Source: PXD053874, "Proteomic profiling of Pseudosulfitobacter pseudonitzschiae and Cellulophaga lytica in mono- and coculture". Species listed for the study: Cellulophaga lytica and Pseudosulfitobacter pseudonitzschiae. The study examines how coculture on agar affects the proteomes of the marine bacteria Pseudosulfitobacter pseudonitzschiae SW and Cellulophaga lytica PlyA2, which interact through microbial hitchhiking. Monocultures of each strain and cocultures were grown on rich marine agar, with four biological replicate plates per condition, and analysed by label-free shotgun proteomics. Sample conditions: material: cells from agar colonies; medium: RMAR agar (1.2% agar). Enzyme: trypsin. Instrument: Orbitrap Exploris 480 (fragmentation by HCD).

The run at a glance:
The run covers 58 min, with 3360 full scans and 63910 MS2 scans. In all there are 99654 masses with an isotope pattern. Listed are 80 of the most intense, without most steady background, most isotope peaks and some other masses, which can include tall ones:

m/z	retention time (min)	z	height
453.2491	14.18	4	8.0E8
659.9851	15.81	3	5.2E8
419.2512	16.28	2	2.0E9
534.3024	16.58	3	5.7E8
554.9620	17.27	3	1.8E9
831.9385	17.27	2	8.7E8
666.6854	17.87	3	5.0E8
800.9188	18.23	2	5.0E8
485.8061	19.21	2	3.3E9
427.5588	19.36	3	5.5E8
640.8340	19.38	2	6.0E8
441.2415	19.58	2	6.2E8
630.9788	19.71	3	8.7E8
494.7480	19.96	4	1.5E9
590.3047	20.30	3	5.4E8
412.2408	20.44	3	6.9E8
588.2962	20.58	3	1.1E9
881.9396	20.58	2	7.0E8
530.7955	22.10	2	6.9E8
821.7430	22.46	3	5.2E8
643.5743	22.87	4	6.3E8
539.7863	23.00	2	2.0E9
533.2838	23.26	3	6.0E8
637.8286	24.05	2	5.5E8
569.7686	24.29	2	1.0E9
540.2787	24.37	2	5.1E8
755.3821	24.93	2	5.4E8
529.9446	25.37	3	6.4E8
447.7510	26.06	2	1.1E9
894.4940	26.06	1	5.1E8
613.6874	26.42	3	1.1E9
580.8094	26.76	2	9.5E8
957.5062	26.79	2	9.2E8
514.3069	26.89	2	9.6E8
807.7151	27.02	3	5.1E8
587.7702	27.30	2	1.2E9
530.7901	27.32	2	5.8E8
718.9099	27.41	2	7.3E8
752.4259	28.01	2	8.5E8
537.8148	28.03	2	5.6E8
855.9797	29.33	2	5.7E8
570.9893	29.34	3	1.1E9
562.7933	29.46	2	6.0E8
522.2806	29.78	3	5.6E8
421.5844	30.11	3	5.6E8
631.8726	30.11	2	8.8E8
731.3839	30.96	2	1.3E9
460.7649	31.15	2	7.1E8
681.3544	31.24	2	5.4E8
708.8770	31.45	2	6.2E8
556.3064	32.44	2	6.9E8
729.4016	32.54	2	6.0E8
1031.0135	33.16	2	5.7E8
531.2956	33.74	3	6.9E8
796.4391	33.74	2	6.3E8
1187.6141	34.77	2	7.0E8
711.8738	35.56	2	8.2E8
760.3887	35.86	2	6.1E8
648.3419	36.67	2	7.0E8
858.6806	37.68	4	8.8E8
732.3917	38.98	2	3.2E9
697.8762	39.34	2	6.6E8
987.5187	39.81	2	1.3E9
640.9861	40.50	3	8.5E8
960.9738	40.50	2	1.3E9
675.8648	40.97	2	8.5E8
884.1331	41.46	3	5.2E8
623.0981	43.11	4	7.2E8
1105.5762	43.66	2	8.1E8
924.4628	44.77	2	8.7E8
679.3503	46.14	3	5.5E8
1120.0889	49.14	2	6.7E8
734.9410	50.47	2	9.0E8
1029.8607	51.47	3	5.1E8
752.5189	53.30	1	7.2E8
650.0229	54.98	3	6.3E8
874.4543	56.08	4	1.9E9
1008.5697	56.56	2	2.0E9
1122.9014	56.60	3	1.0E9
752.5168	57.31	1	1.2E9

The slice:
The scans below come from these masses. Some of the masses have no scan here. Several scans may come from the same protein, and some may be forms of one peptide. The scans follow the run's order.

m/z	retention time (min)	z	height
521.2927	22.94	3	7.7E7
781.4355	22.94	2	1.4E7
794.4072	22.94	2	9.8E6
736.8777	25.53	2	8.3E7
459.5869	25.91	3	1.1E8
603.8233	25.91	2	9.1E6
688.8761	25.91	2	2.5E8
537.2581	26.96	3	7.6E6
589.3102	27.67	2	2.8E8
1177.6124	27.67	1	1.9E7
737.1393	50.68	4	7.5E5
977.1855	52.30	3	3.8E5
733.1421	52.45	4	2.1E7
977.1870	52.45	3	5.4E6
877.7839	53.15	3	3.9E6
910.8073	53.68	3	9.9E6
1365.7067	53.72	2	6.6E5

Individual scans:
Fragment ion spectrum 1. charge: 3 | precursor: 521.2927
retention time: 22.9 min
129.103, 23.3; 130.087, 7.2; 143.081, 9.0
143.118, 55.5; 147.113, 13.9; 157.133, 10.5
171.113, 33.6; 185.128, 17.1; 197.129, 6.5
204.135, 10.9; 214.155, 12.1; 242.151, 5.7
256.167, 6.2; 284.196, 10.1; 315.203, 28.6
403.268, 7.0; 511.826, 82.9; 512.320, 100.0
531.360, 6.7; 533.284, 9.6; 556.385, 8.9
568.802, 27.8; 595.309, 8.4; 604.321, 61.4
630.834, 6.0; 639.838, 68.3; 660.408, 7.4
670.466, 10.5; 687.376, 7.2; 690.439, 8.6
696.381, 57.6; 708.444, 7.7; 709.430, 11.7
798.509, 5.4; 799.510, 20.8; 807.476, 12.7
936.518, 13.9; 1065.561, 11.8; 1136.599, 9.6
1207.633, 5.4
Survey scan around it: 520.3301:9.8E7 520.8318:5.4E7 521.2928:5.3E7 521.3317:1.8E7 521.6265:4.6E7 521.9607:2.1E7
Fragment assignments:
y12^2	639.838
y11^2	604.321
y13^2	696.381
a2	143.118
b2	171.113
y3-NH3	315.203
y10^2	568.802
y1-H2O	129.103
internal LA	185.128
y8	936.518
y1	147.113
y7	807.476
y9	1065.561
y2	204.135
internal LA-CO	157.133
b3	284.196
y9^2	533.284
y10	1136.599
internal AA	143.081
y11-H2O^2	595.309
y6	660.408
y1-NH3	130.087
y13-H2O^2	687.376
y4	403.268
y5	531.360
internal LAA	256.167
y12-H2O^2	630.834
y11	1207.633
Suggested sequence: AVLAAAEEFEKAKGK
Estimated confidence: 99%

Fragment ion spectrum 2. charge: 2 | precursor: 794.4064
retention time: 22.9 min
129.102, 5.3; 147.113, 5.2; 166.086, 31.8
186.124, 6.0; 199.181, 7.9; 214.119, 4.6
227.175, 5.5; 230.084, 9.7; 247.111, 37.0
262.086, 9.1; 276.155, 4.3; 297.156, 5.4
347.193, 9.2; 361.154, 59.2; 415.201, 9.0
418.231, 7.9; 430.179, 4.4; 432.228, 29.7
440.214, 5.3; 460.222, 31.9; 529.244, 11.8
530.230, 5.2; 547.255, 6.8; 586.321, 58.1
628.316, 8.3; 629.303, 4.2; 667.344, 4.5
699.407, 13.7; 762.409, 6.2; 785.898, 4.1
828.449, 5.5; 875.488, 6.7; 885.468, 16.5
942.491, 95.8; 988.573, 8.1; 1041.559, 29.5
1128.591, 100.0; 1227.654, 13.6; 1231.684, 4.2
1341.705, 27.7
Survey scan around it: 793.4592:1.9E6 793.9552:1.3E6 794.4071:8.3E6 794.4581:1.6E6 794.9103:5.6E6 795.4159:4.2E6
Fragment assignments:
y12	1128.591
y10	942.491
b3	361.154
y6	586.321
b2	247.111
b4	460.222
a4	432.228
y11	1041.559
y14	1341.705
y9	885.468
y7	699.407
y13	1227.654
b5-H2O	529.244
y3	347.193
internal M(ox)N	262.086
b6-H2O	628.316
y4	418.231
b5	547.255
precursor-CH4SO^2	762.409
internal NV-CO	186.124
y8	828.449
b3-CH4SO	297.156
internal PAAAE	440.214
y1-H2O	129.102
y1	147.113
b5-NH3	530.230
internal NV	214.119
y2	276.155
b6-NH3	629.303
precursor-NH3^2	785.898
Suggested sequence: VM(ox)NVSVGGELPAAAEK
Estimated confidence: 99%

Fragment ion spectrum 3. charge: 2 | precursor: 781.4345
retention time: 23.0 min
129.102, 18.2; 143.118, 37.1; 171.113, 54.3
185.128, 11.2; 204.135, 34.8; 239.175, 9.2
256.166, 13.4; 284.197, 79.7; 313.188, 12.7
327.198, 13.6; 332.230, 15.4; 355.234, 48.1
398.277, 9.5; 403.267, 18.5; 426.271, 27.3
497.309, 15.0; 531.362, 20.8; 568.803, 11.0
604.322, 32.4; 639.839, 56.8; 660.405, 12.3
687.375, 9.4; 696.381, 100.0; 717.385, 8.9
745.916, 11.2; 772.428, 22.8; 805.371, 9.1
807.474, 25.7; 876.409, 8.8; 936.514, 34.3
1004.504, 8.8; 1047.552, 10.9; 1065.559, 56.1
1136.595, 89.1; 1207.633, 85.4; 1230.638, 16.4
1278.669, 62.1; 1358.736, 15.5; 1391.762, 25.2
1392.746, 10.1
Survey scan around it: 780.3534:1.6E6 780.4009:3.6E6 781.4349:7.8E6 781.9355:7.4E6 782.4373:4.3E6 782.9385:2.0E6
Same neutral mass as scan 1, at another charge and at about the same time. Shared peaks include scan 1's y8, y9, y10, y10^2, y11, y11^2, y12^2 and y13^2.
Fragment assignments:
y13^2	696.381
y10	1136.595
y11	1207.633
b3	284.197
y12	1278.669
y12^2	639.839
y9	1065.559
b2	171.113
b4	355.234
a2	143.118
y2	204.135
y8	936.514
y11^2	604.322
b5	426.271
y7	807.474
y13	1391.762
precursor-H2O^2	772.428
y5	531.362
y4	403.267
y1-H2O	129.102
b12	1230.638
b13	1358.736
y3	332.230
b6	497.309
internal LAA	256.166
y6	660.405
internal LA	185.128
y14^2	745.916
y10^2	568.803
y9-H2O	1047.552
a5	398.277
y13-H2O^2	687.375
Suggested sequence: AVLAAAEEFEKAKGK
Estimated confidence: 99%

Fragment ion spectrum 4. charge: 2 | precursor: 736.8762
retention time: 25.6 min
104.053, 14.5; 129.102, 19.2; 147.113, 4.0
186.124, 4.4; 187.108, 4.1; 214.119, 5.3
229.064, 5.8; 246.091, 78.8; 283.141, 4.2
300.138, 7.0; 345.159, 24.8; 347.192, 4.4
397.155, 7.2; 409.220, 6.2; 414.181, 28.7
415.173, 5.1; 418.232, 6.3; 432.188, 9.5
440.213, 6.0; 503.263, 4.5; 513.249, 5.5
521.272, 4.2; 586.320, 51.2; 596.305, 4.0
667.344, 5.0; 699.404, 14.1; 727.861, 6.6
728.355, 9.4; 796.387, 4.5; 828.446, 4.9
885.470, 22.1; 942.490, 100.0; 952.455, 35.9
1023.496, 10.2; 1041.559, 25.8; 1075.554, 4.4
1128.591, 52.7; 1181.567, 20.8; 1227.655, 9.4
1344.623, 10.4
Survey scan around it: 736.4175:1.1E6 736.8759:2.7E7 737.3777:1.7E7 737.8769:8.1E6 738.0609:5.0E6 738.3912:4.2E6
Compared with scan 2, this peptide measures about 115.06 Da lighter. The peaks in common include that scan's y6, y7, y8, y9, y10, y11, y12 and y13. Moved by the same mass: scan 2's b3 to 246.091 (b2 here), b4 to 345.159 (b3 here), b5 to 432.188 (b4 here).
Fragment assignments:
y10	942.490
b2	246.091
y12	1128.591
y6	586.320
b4-H2O	414.181
y11	1041.559
b3	345.159
y9	885.470
y1-H2O	129.102
immonium M	104.053
y7	699.404
b4	432.188
precursor-NH3^2	728.355
y13	1227.655
y4	418.232
internal PAAAE	440.213
b2-NH3	229.064
b5-H2O	513.249
internal NV	214.119
y8	828.446
y3	347.192
internal NV-CO	186.124
internal VS	187.108
y1	147.113
Suggested sequence: MNVSVGGELPAAAEK
Estimated confidence: 99%

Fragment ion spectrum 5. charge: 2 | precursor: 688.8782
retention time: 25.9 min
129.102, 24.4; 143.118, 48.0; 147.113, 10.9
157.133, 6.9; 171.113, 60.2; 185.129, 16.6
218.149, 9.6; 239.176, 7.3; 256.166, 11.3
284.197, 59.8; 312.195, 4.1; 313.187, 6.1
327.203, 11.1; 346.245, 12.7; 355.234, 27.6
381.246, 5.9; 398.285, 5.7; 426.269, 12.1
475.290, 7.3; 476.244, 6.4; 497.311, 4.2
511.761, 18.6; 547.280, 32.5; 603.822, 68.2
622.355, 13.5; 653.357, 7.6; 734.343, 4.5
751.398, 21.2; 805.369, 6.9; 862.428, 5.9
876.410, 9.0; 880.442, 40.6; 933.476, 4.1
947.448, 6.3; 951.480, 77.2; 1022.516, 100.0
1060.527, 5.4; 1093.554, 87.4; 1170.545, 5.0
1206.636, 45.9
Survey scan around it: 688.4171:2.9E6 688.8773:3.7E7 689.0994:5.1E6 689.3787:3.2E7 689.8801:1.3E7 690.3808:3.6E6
Compared with scan 3, the neutral mass is about 185.11 Da lighter. Shared peaks include that scan's b2, b3, b4, b5 and b6. Shifted by that mass: scan 3's y3 to 147.113 (y1 here), y4 to 218.149 (y2 here), y5 to 346.245 (y3 here), y6 to 475.290 (y4 here), y7 to 622.355 (y5 here).
Fragment assignments:
y9	1022.516
y10	1093.554
y8	951.480
y11^2	603.822
b2	171.113
b3	284.197
a2	143.118
y11	1206.636
y7	880.442
y10^2	547.280
b4	355.234
y1-H2O	129.102
y6	751.398
y9^2	511.761
internal LA	185.129
y5	622.355
y3	346.245
b5	426.269
internal LAA	256.166
internal LAAA	327.203
y1	147.113
y2	218.149
y12^2	653.357
y4	475.290
internal LA-CO	157.133
y8^2	476.244
y7-H2O	862.428
b6	497.311
y8-H2O	933.476
Suggested sequence: AVLAAAEEFEKAK
Estimated confidence: 99%

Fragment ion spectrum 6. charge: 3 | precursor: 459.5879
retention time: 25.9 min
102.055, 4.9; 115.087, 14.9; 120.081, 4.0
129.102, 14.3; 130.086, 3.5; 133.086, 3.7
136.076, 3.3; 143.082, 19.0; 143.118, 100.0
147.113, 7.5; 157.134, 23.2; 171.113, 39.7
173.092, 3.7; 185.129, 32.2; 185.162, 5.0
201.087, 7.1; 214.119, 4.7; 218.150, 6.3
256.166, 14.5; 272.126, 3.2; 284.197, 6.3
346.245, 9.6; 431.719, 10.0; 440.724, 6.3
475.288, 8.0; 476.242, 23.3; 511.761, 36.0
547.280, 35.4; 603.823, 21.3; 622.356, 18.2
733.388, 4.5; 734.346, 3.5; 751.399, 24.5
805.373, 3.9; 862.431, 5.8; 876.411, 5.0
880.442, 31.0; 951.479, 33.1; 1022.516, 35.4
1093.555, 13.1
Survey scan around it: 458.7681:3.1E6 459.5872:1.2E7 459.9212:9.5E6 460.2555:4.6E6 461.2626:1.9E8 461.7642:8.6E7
Same neutral mass as scan 5, in a different charge state and at about the same time. Shared peaks include that scan's y7, y8, y8^2, y9, y9^2, y10, y10^2 and y11^2.
Fragment assignments:
a2	143.118
b2	171.113
y9^2	511.761
y9	1022.516
y10^2	547.280
y8	951.479
internal LA	185.129
y7	880.442
y6	751.399
y8^2	476.242
internal LA-CO	157.134
y11^2	603.823
internal AA	143.082
y5	622.356
internal AA-CO	115.087
internal LAA	256.166
y1-H2O	129.102
y10	1093.555
y7-H2O^2	431.719
y3	346.245
y4	475.288
y1	147.113
internal AE	201.087
y7^2	440.724
b3	284.197
y2	218.150
y7-H2O	862.431
immonium E	102.055
internal AAA	214.119
y6-H2O	733.388
immonium F	120.081
internal AE-CO	173.092
y1-NH3	130.086
internal AAE	272.126
Suggested sequence: AVLAAAEEFEKAK
Estimated confidence: 99%

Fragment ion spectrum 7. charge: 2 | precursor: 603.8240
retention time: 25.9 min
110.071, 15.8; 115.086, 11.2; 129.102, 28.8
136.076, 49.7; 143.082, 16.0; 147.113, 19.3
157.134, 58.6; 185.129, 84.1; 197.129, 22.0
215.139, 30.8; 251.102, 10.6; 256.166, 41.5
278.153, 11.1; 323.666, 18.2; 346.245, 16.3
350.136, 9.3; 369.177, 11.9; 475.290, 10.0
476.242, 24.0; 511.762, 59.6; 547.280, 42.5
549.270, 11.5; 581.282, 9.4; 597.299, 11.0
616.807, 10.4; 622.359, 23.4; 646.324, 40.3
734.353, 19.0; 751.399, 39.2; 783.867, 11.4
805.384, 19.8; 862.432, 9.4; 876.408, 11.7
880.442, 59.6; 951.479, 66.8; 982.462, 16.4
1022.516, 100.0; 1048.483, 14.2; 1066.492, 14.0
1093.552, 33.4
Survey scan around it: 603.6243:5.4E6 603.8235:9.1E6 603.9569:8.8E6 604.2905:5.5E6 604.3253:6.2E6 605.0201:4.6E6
Compared with scan 5, this peptide measures about 170.11 Da lighter. The two peak together, so the shorter may have broken off the longer in the ion source. Recurring here: that scan's y6, y7, y8, y8^2, y9, y9^2, y10 and y10^2. Moved by the same mass: that scan's b4 to 185.129 (b2 here), b5 to 256.166 (b3 here).
Fragment assignments:
y9	1022.516
b2	185.129
y8	951.479
y7	880.442
y9^2	511.762
a2	157.134
y10^2	547.280
b3	256.166
y6	751.399
y10	1093.552
y1-H2O	129.102
y8^2	476.242
y5	622.359
y1	147.113
y3	346.245
internal AA	143.082
internal AA-CO	115.086
y4	475.290
y7-H2O	862.432
Suggested sequence: LAAAEEFEKAK
Estimated confidence: 99%

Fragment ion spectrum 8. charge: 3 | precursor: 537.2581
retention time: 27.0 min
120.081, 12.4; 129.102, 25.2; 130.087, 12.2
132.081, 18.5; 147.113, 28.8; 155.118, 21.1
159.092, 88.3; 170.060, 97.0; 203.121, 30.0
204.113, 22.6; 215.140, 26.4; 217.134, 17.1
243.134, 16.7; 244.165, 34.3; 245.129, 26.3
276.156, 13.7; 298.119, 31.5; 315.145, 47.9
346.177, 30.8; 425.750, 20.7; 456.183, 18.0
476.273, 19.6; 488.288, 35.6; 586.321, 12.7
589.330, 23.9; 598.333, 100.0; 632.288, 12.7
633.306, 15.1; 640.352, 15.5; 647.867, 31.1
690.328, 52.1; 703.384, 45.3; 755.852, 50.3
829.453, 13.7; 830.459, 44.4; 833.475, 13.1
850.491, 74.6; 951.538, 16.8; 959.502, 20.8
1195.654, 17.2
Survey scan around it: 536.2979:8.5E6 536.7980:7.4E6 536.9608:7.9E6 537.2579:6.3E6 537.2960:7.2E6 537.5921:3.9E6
Fragment assignments:
y14^2	690.328
y15^2	755.852
a2	203.121
y1	147.113
y1-H2O	129.102
y13^2	633.306
y2	276.156
y6	586.321
y1-NH3	130.087
Suggested sequence: VMNVSVGGELPAAAEK + a calcium ion in place of two protons (+37.947 Da) (site open)
Estimated confidence: 40%

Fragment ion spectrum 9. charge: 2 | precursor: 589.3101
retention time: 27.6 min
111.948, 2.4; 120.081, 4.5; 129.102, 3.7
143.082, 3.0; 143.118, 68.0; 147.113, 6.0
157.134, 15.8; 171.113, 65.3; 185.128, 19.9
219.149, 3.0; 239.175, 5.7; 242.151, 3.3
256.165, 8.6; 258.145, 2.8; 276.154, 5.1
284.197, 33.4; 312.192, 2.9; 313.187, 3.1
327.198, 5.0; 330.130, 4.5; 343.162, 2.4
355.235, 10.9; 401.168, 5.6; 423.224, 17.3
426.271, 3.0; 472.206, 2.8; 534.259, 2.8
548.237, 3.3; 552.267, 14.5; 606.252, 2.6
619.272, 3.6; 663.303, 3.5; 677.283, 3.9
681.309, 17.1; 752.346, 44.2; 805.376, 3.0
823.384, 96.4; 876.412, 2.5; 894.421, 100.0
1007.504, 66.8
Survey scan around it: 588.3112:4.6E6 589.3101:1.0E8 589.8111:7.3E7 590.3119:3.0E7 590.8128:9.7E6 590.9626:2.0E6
Against scan 5, this peptide measures about 199.14 Da lighter. Shared peaks include scan 5's b2, b3, b4, b5 and y1. Moved by the same mass: that scan's y4 to 276.154 (y2 here), y5 to 423.224 (y3 here), y6 to 552.267 (y4 here), y7 to 681.309 (y5 here), y8 to 752.346 (y6 here).
Fragment assignments:
y8	894.421
y7	823.384
a2	143.118
y9	1007.504
b2	171.113
y6	752.346
b3	284.197
internal LA	185.128
y3	423.224
y5	681.309
internal LA-CO	157.134
y4	552.267
b4	355.235
internal LAA	256.165
y1	147.113
internal AAEE	401.168
y2	276.154
immonium F	120.081
internal AEE	330.130
y1-H2O	129.102
y5-H2O	663.303
b5	426.271
y7-H2O	805.376
internal AA	143.082
y4-H2O	534.259
y2-H2O	258.145
y8-H2O	876.412
internal AAAE	343.162
Suggested sequence: AVLAAAEEFEK
Estimated confidence: 99%

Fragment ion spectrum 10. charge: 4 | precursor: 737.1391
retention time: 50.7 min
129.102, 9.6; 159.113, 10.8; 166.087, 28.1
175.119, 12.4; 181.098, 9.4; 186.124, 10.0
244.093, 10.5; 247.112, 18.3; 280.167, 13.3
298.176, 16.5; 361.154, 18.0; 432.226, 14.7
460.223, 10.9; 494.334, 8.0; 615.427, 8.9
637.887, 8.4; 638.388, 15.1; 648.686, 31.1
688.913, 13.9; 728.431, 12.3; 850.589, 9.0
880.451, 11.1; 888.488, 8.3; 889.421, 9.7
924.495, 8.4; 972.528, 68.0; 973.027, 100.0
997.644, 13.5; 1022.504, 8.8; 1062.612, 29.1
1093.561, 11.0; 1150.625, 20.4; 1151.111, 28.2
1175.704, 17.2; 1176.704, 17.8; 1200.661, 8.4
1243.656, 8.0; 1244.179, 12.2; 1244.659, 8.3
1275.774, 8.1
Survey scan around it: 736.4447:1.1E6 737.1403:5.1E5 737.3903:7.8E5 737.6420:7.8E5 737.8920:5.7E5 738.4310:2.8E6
Relative to scan 2, this peptide measures about 1357.73 Da heavier. Recurring here: scan 2's b2, b3 and b4.
Fragment assignments:
y19^2 iso1	973.027
y19^2	972.528
y19^3	648.686
y23^2	1150.625
b2	247.112
b3	361.154
a4	432.226
y7	880.451
y10	1093.561
b4	460.223
internal GGE	244.093
b9	889.421
y1-H2O	129.102
y9	1022.504
y17^2	888.488
y25^2	1243.656
Suggested sequence: VM(ox)NVSVGGELPAAAEKAVLAAAEEFEKAK
Estimated confidence: 90%

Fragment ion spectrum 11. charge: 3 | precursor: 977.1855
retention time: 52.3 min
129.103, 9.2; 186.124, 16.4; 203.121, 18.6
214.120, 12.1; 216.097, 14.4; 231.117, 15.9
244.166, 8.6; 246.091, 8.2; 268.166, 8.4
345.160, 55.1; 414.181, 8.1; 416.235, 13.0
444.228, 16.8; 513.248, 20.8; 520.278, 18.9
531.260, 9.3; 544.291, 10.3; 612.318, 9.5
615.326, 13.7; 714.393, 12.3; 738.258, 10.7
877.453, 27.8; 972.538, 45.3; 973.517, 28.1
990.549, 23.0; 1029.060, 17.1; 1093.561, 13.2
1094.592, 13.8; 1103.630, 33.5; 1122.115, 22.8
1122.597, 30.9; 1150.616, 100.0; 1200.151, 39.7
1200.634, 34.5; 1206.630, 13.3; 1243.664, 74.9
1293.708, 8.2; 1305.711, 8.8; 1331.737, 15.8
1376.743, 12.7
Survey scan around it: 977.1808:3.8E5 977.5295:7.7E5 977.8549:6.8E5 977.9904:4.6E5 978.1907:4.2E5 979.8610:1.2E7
Against scan 10, the neutral mass is about 15.99 Da lighter. Shared peaks include scan 10's y10, y19^2, y23^2 and y25^2. Shifted by that mass: scan 10's b2 to 231.117, b3 to 345.160, b4 to 444.228.
Fragment assignments:
y23^2	1150.616
y25^2	1243.664
b3	345.160
y19^2	972.538
y24^2	1200.151
y22^2	1122.115
b5-H2O	513.248
a2	203.121
y20^2	1029.060
b4	444.228
internal NV-CO	186.124
b2	231.117
y11	1206.630
y10	1093.561
a4	416.235
y13	1376.743
internal NV	214.120
b6-H2O	612.318
b5	531.260
y1-H2O	129.103
y12	1305.711
internal MN	246.091
Suggested sequence: VMNVSVGGELPAAAEKAVLAAAEEFEKAK
Estimated confidence: 90%

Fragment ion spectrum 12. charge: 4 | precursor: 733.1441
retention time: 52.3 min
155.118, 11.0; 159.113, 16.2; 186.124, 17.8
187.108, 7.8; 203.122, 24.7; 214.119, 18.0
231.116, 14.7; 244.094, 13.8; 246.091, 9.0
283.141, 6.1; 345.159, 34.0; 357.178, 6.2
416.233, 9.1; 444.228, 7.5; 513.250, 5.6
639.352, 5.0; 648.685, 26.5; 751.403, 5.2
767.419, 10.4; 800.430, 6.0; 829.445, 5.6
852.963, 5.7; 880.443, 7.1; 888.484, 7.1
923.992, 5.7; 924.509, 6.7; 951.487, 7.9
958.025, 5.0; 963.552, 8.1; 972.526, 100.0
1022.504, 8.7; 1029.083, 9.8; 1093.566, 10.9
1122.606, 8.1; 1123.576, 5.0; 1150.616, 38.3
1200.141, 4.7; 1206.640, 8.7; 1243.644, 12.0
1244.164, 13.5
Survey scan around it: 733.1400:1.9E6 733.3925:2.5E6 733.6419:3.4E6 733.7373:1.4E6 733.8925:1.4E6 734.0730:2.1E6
Same neutral mass as scan 11, in a different charge state and at about the same time. Recurring here: scan 11's b4, y10, y11, y19^2, y20^2, y23^2, y24^2 and y25^2.
Fragment assignments:
y19^2	972.526
y23^2	1150.616
b3	345.159
y19^3	648.685
a2	203.122
internal NV	214.119
internal NV-CO	186.124
internal VS-CO	159.113
b2	231.116
internal GGE	244.094
y25^2	1243.644
y10	1093.566
y23^3	767.419
y20^2	1029.083
a4	416.233
internal MN	246.091
y9	1022.504
y11	1206.640
y8	951.487
internal VS	187.108
b4	444.228
y17^2	888.484
y7	880.443
internal GGEL	357.178
y24^3	800.430
y18^2	923.992
y16^2	852.963
y25^3	829.445
b5-H2O	513.250
y6	751.403
y24^2	1200.141
Suggested sequence: VMNVSVGGELPAAAEKAVLAAAEEFEKAK
Estimated confidence: 99%

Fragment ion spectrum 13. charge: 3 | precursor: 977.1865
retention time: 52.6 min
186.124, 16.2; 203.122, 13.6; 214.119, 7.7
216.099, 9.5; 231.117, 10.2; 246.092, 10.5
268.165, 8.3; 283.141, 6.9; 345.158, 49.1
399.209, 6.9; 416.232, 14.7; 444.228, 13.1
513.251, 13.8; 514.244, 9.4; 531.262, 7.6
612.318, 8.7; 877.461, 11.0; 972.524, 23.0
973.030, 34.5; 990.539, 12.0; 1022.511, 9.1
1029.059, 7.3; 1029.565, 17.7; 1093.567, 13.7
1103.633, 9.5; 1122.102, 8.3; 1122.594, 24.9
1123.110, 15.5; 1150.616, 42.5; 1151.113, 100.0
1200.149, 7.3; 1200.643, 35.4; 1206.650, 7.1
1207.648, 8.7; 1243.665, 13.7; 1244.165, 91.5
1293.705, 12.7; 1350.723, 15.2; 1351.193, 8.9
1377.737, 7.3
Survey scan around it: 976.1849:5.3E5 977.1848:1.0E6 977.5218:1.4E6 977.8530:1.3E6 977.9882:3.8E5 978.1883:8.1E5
Same precursor as scan 11 and at about the same time. Recurring here: scan 11's y10, y11, y19^2, y20^2, y22^2, y23^2, y24^2 and y25^2.
Fragment assignments:
y23^2 iso1	1151.113
b3	345.158
y23^2	1150.616
y19^2 iso1	973.030
y19^2	972.524
y20^2 iso1	1029.565
a4	416.232
b5-H2O	513.251
y10	1093.567
y25^2	1243.665
a2	203.122
b4	444.228
b2	231.117
y9	1022.511
b6-H2O	612.318
y11 iso1	1207.648
y22^2	1122.102
internal VGG	214.119
b5	531.262
y24^2	1200.149
y20^2	1029.059
y11	1206.650
Suggested sequence: VMNVSVGGELPAAAEKAVLAAAEEFEKAK
Estimated confidence: 90%

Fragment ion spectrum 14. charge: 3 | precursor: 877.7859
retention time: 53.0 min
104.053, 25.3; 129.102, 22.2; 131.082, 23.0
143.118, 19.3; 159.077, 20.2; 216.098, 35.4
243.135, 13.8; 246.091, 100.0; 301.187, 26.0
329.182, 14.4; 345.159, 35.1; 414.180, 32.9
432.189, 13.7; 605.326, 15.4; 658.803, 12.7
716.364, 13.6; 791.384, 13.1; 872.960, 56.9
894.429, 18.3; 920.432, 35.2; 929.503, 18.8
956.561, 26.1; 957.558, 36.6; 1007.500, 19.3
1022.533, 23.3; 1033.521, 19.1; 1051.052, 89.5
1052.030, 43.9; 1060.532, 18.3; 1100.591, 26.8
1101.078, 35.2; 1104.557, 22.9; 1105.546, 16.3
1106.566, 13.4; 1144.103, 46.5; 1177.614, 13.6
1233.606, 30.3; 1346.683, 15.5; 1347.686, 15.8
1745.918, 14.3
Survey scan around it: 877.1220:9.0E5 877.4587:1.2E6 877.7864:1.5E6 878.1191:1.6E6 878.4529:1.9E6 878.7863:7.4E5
Compared with scan 4, the neutral mass is about 1158.60 Da heavier. The peaks in common include scan 4's b2, b3 and b4.
Fragment assignments:
b2	246.091
y21^2	1051.052
y17^2	872.960
y23^2	1144.103
b3	345.159
b4-H2O	414.180
y22^2	1100.591
immonium M	104.053
y20^2	1022.533
y1-H2O	129.102
y9	1007.500
y18^2	929.503
y8	894.429
internal AEK	329.182
internal EL	243.135
b4	432.189
y11	1177.614
y10	1106.566
Suggested sequence: MNVSVGGELPAAAEKAVLAAAEEFEK
Estimated confidence: 90%

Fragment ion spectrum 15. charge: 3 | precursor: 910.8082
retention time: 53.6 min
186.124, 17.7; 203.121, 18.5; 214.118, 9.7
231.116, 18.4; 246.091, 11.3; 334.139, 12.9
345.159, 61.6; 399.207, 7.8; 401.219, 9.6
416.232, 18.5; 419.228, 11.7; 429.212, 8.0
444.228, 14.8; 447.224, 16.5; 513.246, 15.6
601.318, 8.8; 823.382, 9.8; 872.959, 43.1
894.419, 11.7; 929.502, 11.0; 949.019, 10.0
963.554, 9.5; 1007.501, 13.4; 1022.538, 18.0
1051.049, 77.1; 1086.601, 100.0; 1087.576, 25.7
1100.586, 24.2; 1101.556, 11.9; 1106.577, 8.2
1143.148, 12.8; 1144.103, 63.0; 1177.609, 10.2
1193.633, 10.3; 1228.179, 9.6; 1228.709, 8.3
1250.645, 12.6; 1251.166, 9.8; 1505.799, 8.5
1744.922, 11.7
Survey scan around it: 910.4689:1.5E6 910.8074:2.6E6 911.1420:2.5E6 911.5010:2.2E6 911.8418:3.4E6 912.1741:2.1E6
Relative to scan 14, the neutral mass is about 99.07 Da heavier. Recurring here: scan 14's y10, y11, y17^2, y18^2, y20^2, y21^2, y22^2 and y23^2. Shifted by that mass: that scan's b2 to 345.159 (b3 here), b3 to 444.228 (b4 here).
Fragment assignments:
y21^2	1051.049
y23^2	1144.103
b3	345.159
y17^2	872.959
y22^2	1100.586
a2	203.121
a4	416.232
b2	231.116
y20^2	1022.538
internal NV-CO	186.124
b5-H2O	513.246
b4	444.228
y9	1007.501
y25^2	1250.645
y17	1744.922
y8	894.419
internal MN	246.091
y18^2	929.502
y24^2	1193.633
y11	1177.609
y7	823.382
internal NV	214.118
y14	1505.799
y10	1106.577
Suggested sequence: VMNVSVGGELPAAAEKAVLAAAEEFEK
Estimated confidence: 99%

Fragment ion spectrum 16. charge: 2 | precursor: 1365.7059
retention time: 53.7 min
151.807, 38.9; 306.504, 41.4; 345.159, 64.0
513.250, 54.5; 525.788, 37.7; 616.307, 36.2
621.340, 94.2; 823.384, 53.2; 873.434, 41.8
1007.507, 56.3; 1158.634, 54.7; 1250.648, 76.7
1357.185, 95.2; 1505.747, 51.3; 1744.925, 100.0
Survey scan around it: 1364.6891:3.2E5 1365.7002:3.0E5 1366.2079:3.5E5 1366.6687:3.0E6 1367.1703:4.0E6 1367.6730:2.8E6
The same neutral mass as scan 15, in a different charge state and at about the same time. Recurring here: scan 15's b3, y7, y9, y17 and y25^2.
Fragment assignments:
y17	1744.925
precursor-NH3^2	1357.185
y25^2	1250.648
b3	345.159
y9	1007.507
b5-H2O	513.250
y7	823.384
Suggested sequence: VMNVSVGGELPAAAEKAVLAAAEEFEK
Estimated confidence: 60%

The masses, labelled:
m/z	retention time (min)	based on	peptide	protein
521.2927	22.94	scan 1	AVLAAAEEFEKAKGK	4Fe-4S ferredoxin iron-sulfur binding domain-containing protein (F0RCI3)
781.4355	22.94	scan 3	AVLAAAEEFEKAKGK	4Fe-4S ferredoxin iron-sulfur binding domain-containing protein (F0RCI3)
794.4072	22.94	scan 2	VM(ox)NVSVGGELPAAAEK	4Fe-4S ferredoxin iron-sulfur binding domain-containing protein (F0RCI3)
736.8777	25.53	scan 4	MNVSVGGELPAAAEK	4Fe-4S ferredoxin iron-sulfur binding domain-containing protein (F0RCI3)
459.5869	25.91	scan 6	AVLAAAEEFEKAK	4Fe-4S ferredoxin iron-sulfur binding domain-containing protein (F0RCI3)
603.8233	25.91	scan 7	LAAAEEFEKAK	4Fe-4S ferredoxin iron-sulfur binding domain-containing protein (F0RCI3)
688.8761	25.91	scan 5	AVLAAAEEFEKAK	4Fe-4S ferredoxin iron-sulfur binding domain-containing protein (F0RCI3)
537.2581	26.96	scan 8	VMNVSVGGELPAAAEK plus a calcium ion in place of two protons (+37.947 Da), site not determined (only a guess)	4Fe-4S ferredoxin iron-sulfur binding domain-containing protein (F0RCI3), if the peptide is right
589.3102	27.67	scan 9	AVLAAAEEFEK	4Fe-4S ferredoxin iron-sulfur binding domain-containing protein (F0RCI3)
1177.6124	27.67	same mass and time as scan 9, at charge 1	AVLAAAEEFEK	4Fe-4S ferredoxin iron-sulfur binding domain-containing protein (F0RCI3)
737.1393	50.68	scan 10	VM(ox)NVSVGGELPAAAEKAVLAAAEEFEKAK	4Fe-4S ferredoxin iron-sulfur binding domain-containing protein (F0RCI3)
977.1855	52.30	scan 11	VMNVSVGGELPAAAEKAVLAAAEEFEKAK	4Fe-4S ferredoxin iron-sulfur binding domain-containing protein (F0RCI3)
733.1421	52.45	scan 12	VMNVSVGGELPAAAEKAVLAAAEEFEKAK	4Fe-4S ferredoxin iron-sulfur binding domain-containing protein (F0RCI3)
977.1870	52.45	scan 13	VMNVSVGGELPAAAEKAVLAAAEEFEKAK	4Fe-4S ferredoxin iron-sulfur binding domain-containing protein (F0RCI3)
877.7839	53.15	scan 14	MNVSVGGELPAAAEKAVLAAAEEFEK	4Fe-4S ferredoxin iron-sulfur binding domain-containing protein (F0RCI3)
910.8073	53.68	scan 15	VMNVSVGGELPAAAEKAVLAAAEEFEK	4Fe-4S ferredoxin iron-sulfur binding domain-containing protein (F0RCI3)
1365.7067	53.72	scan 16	VMNVSVGGELPAAAEKAVLAAAEEFEK (uncertain)	4Fe-4S ferredoxin iron-sulfur binding domain-containing protein (F0RCI3), if the peptide is right

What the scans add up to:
- Scans 1, 2, 3, 4, 5, 6, 7, 9, 10, 11, 12, 13, 14 and 15: 9 peptides of 4Fe-4S ferredoxin iron-sulfur binding domain-containing protein (Celly_1857, F0RCI3). These scans cover residues 317-347 of its 1041 residues. Scans 8 and 16 may belong here too.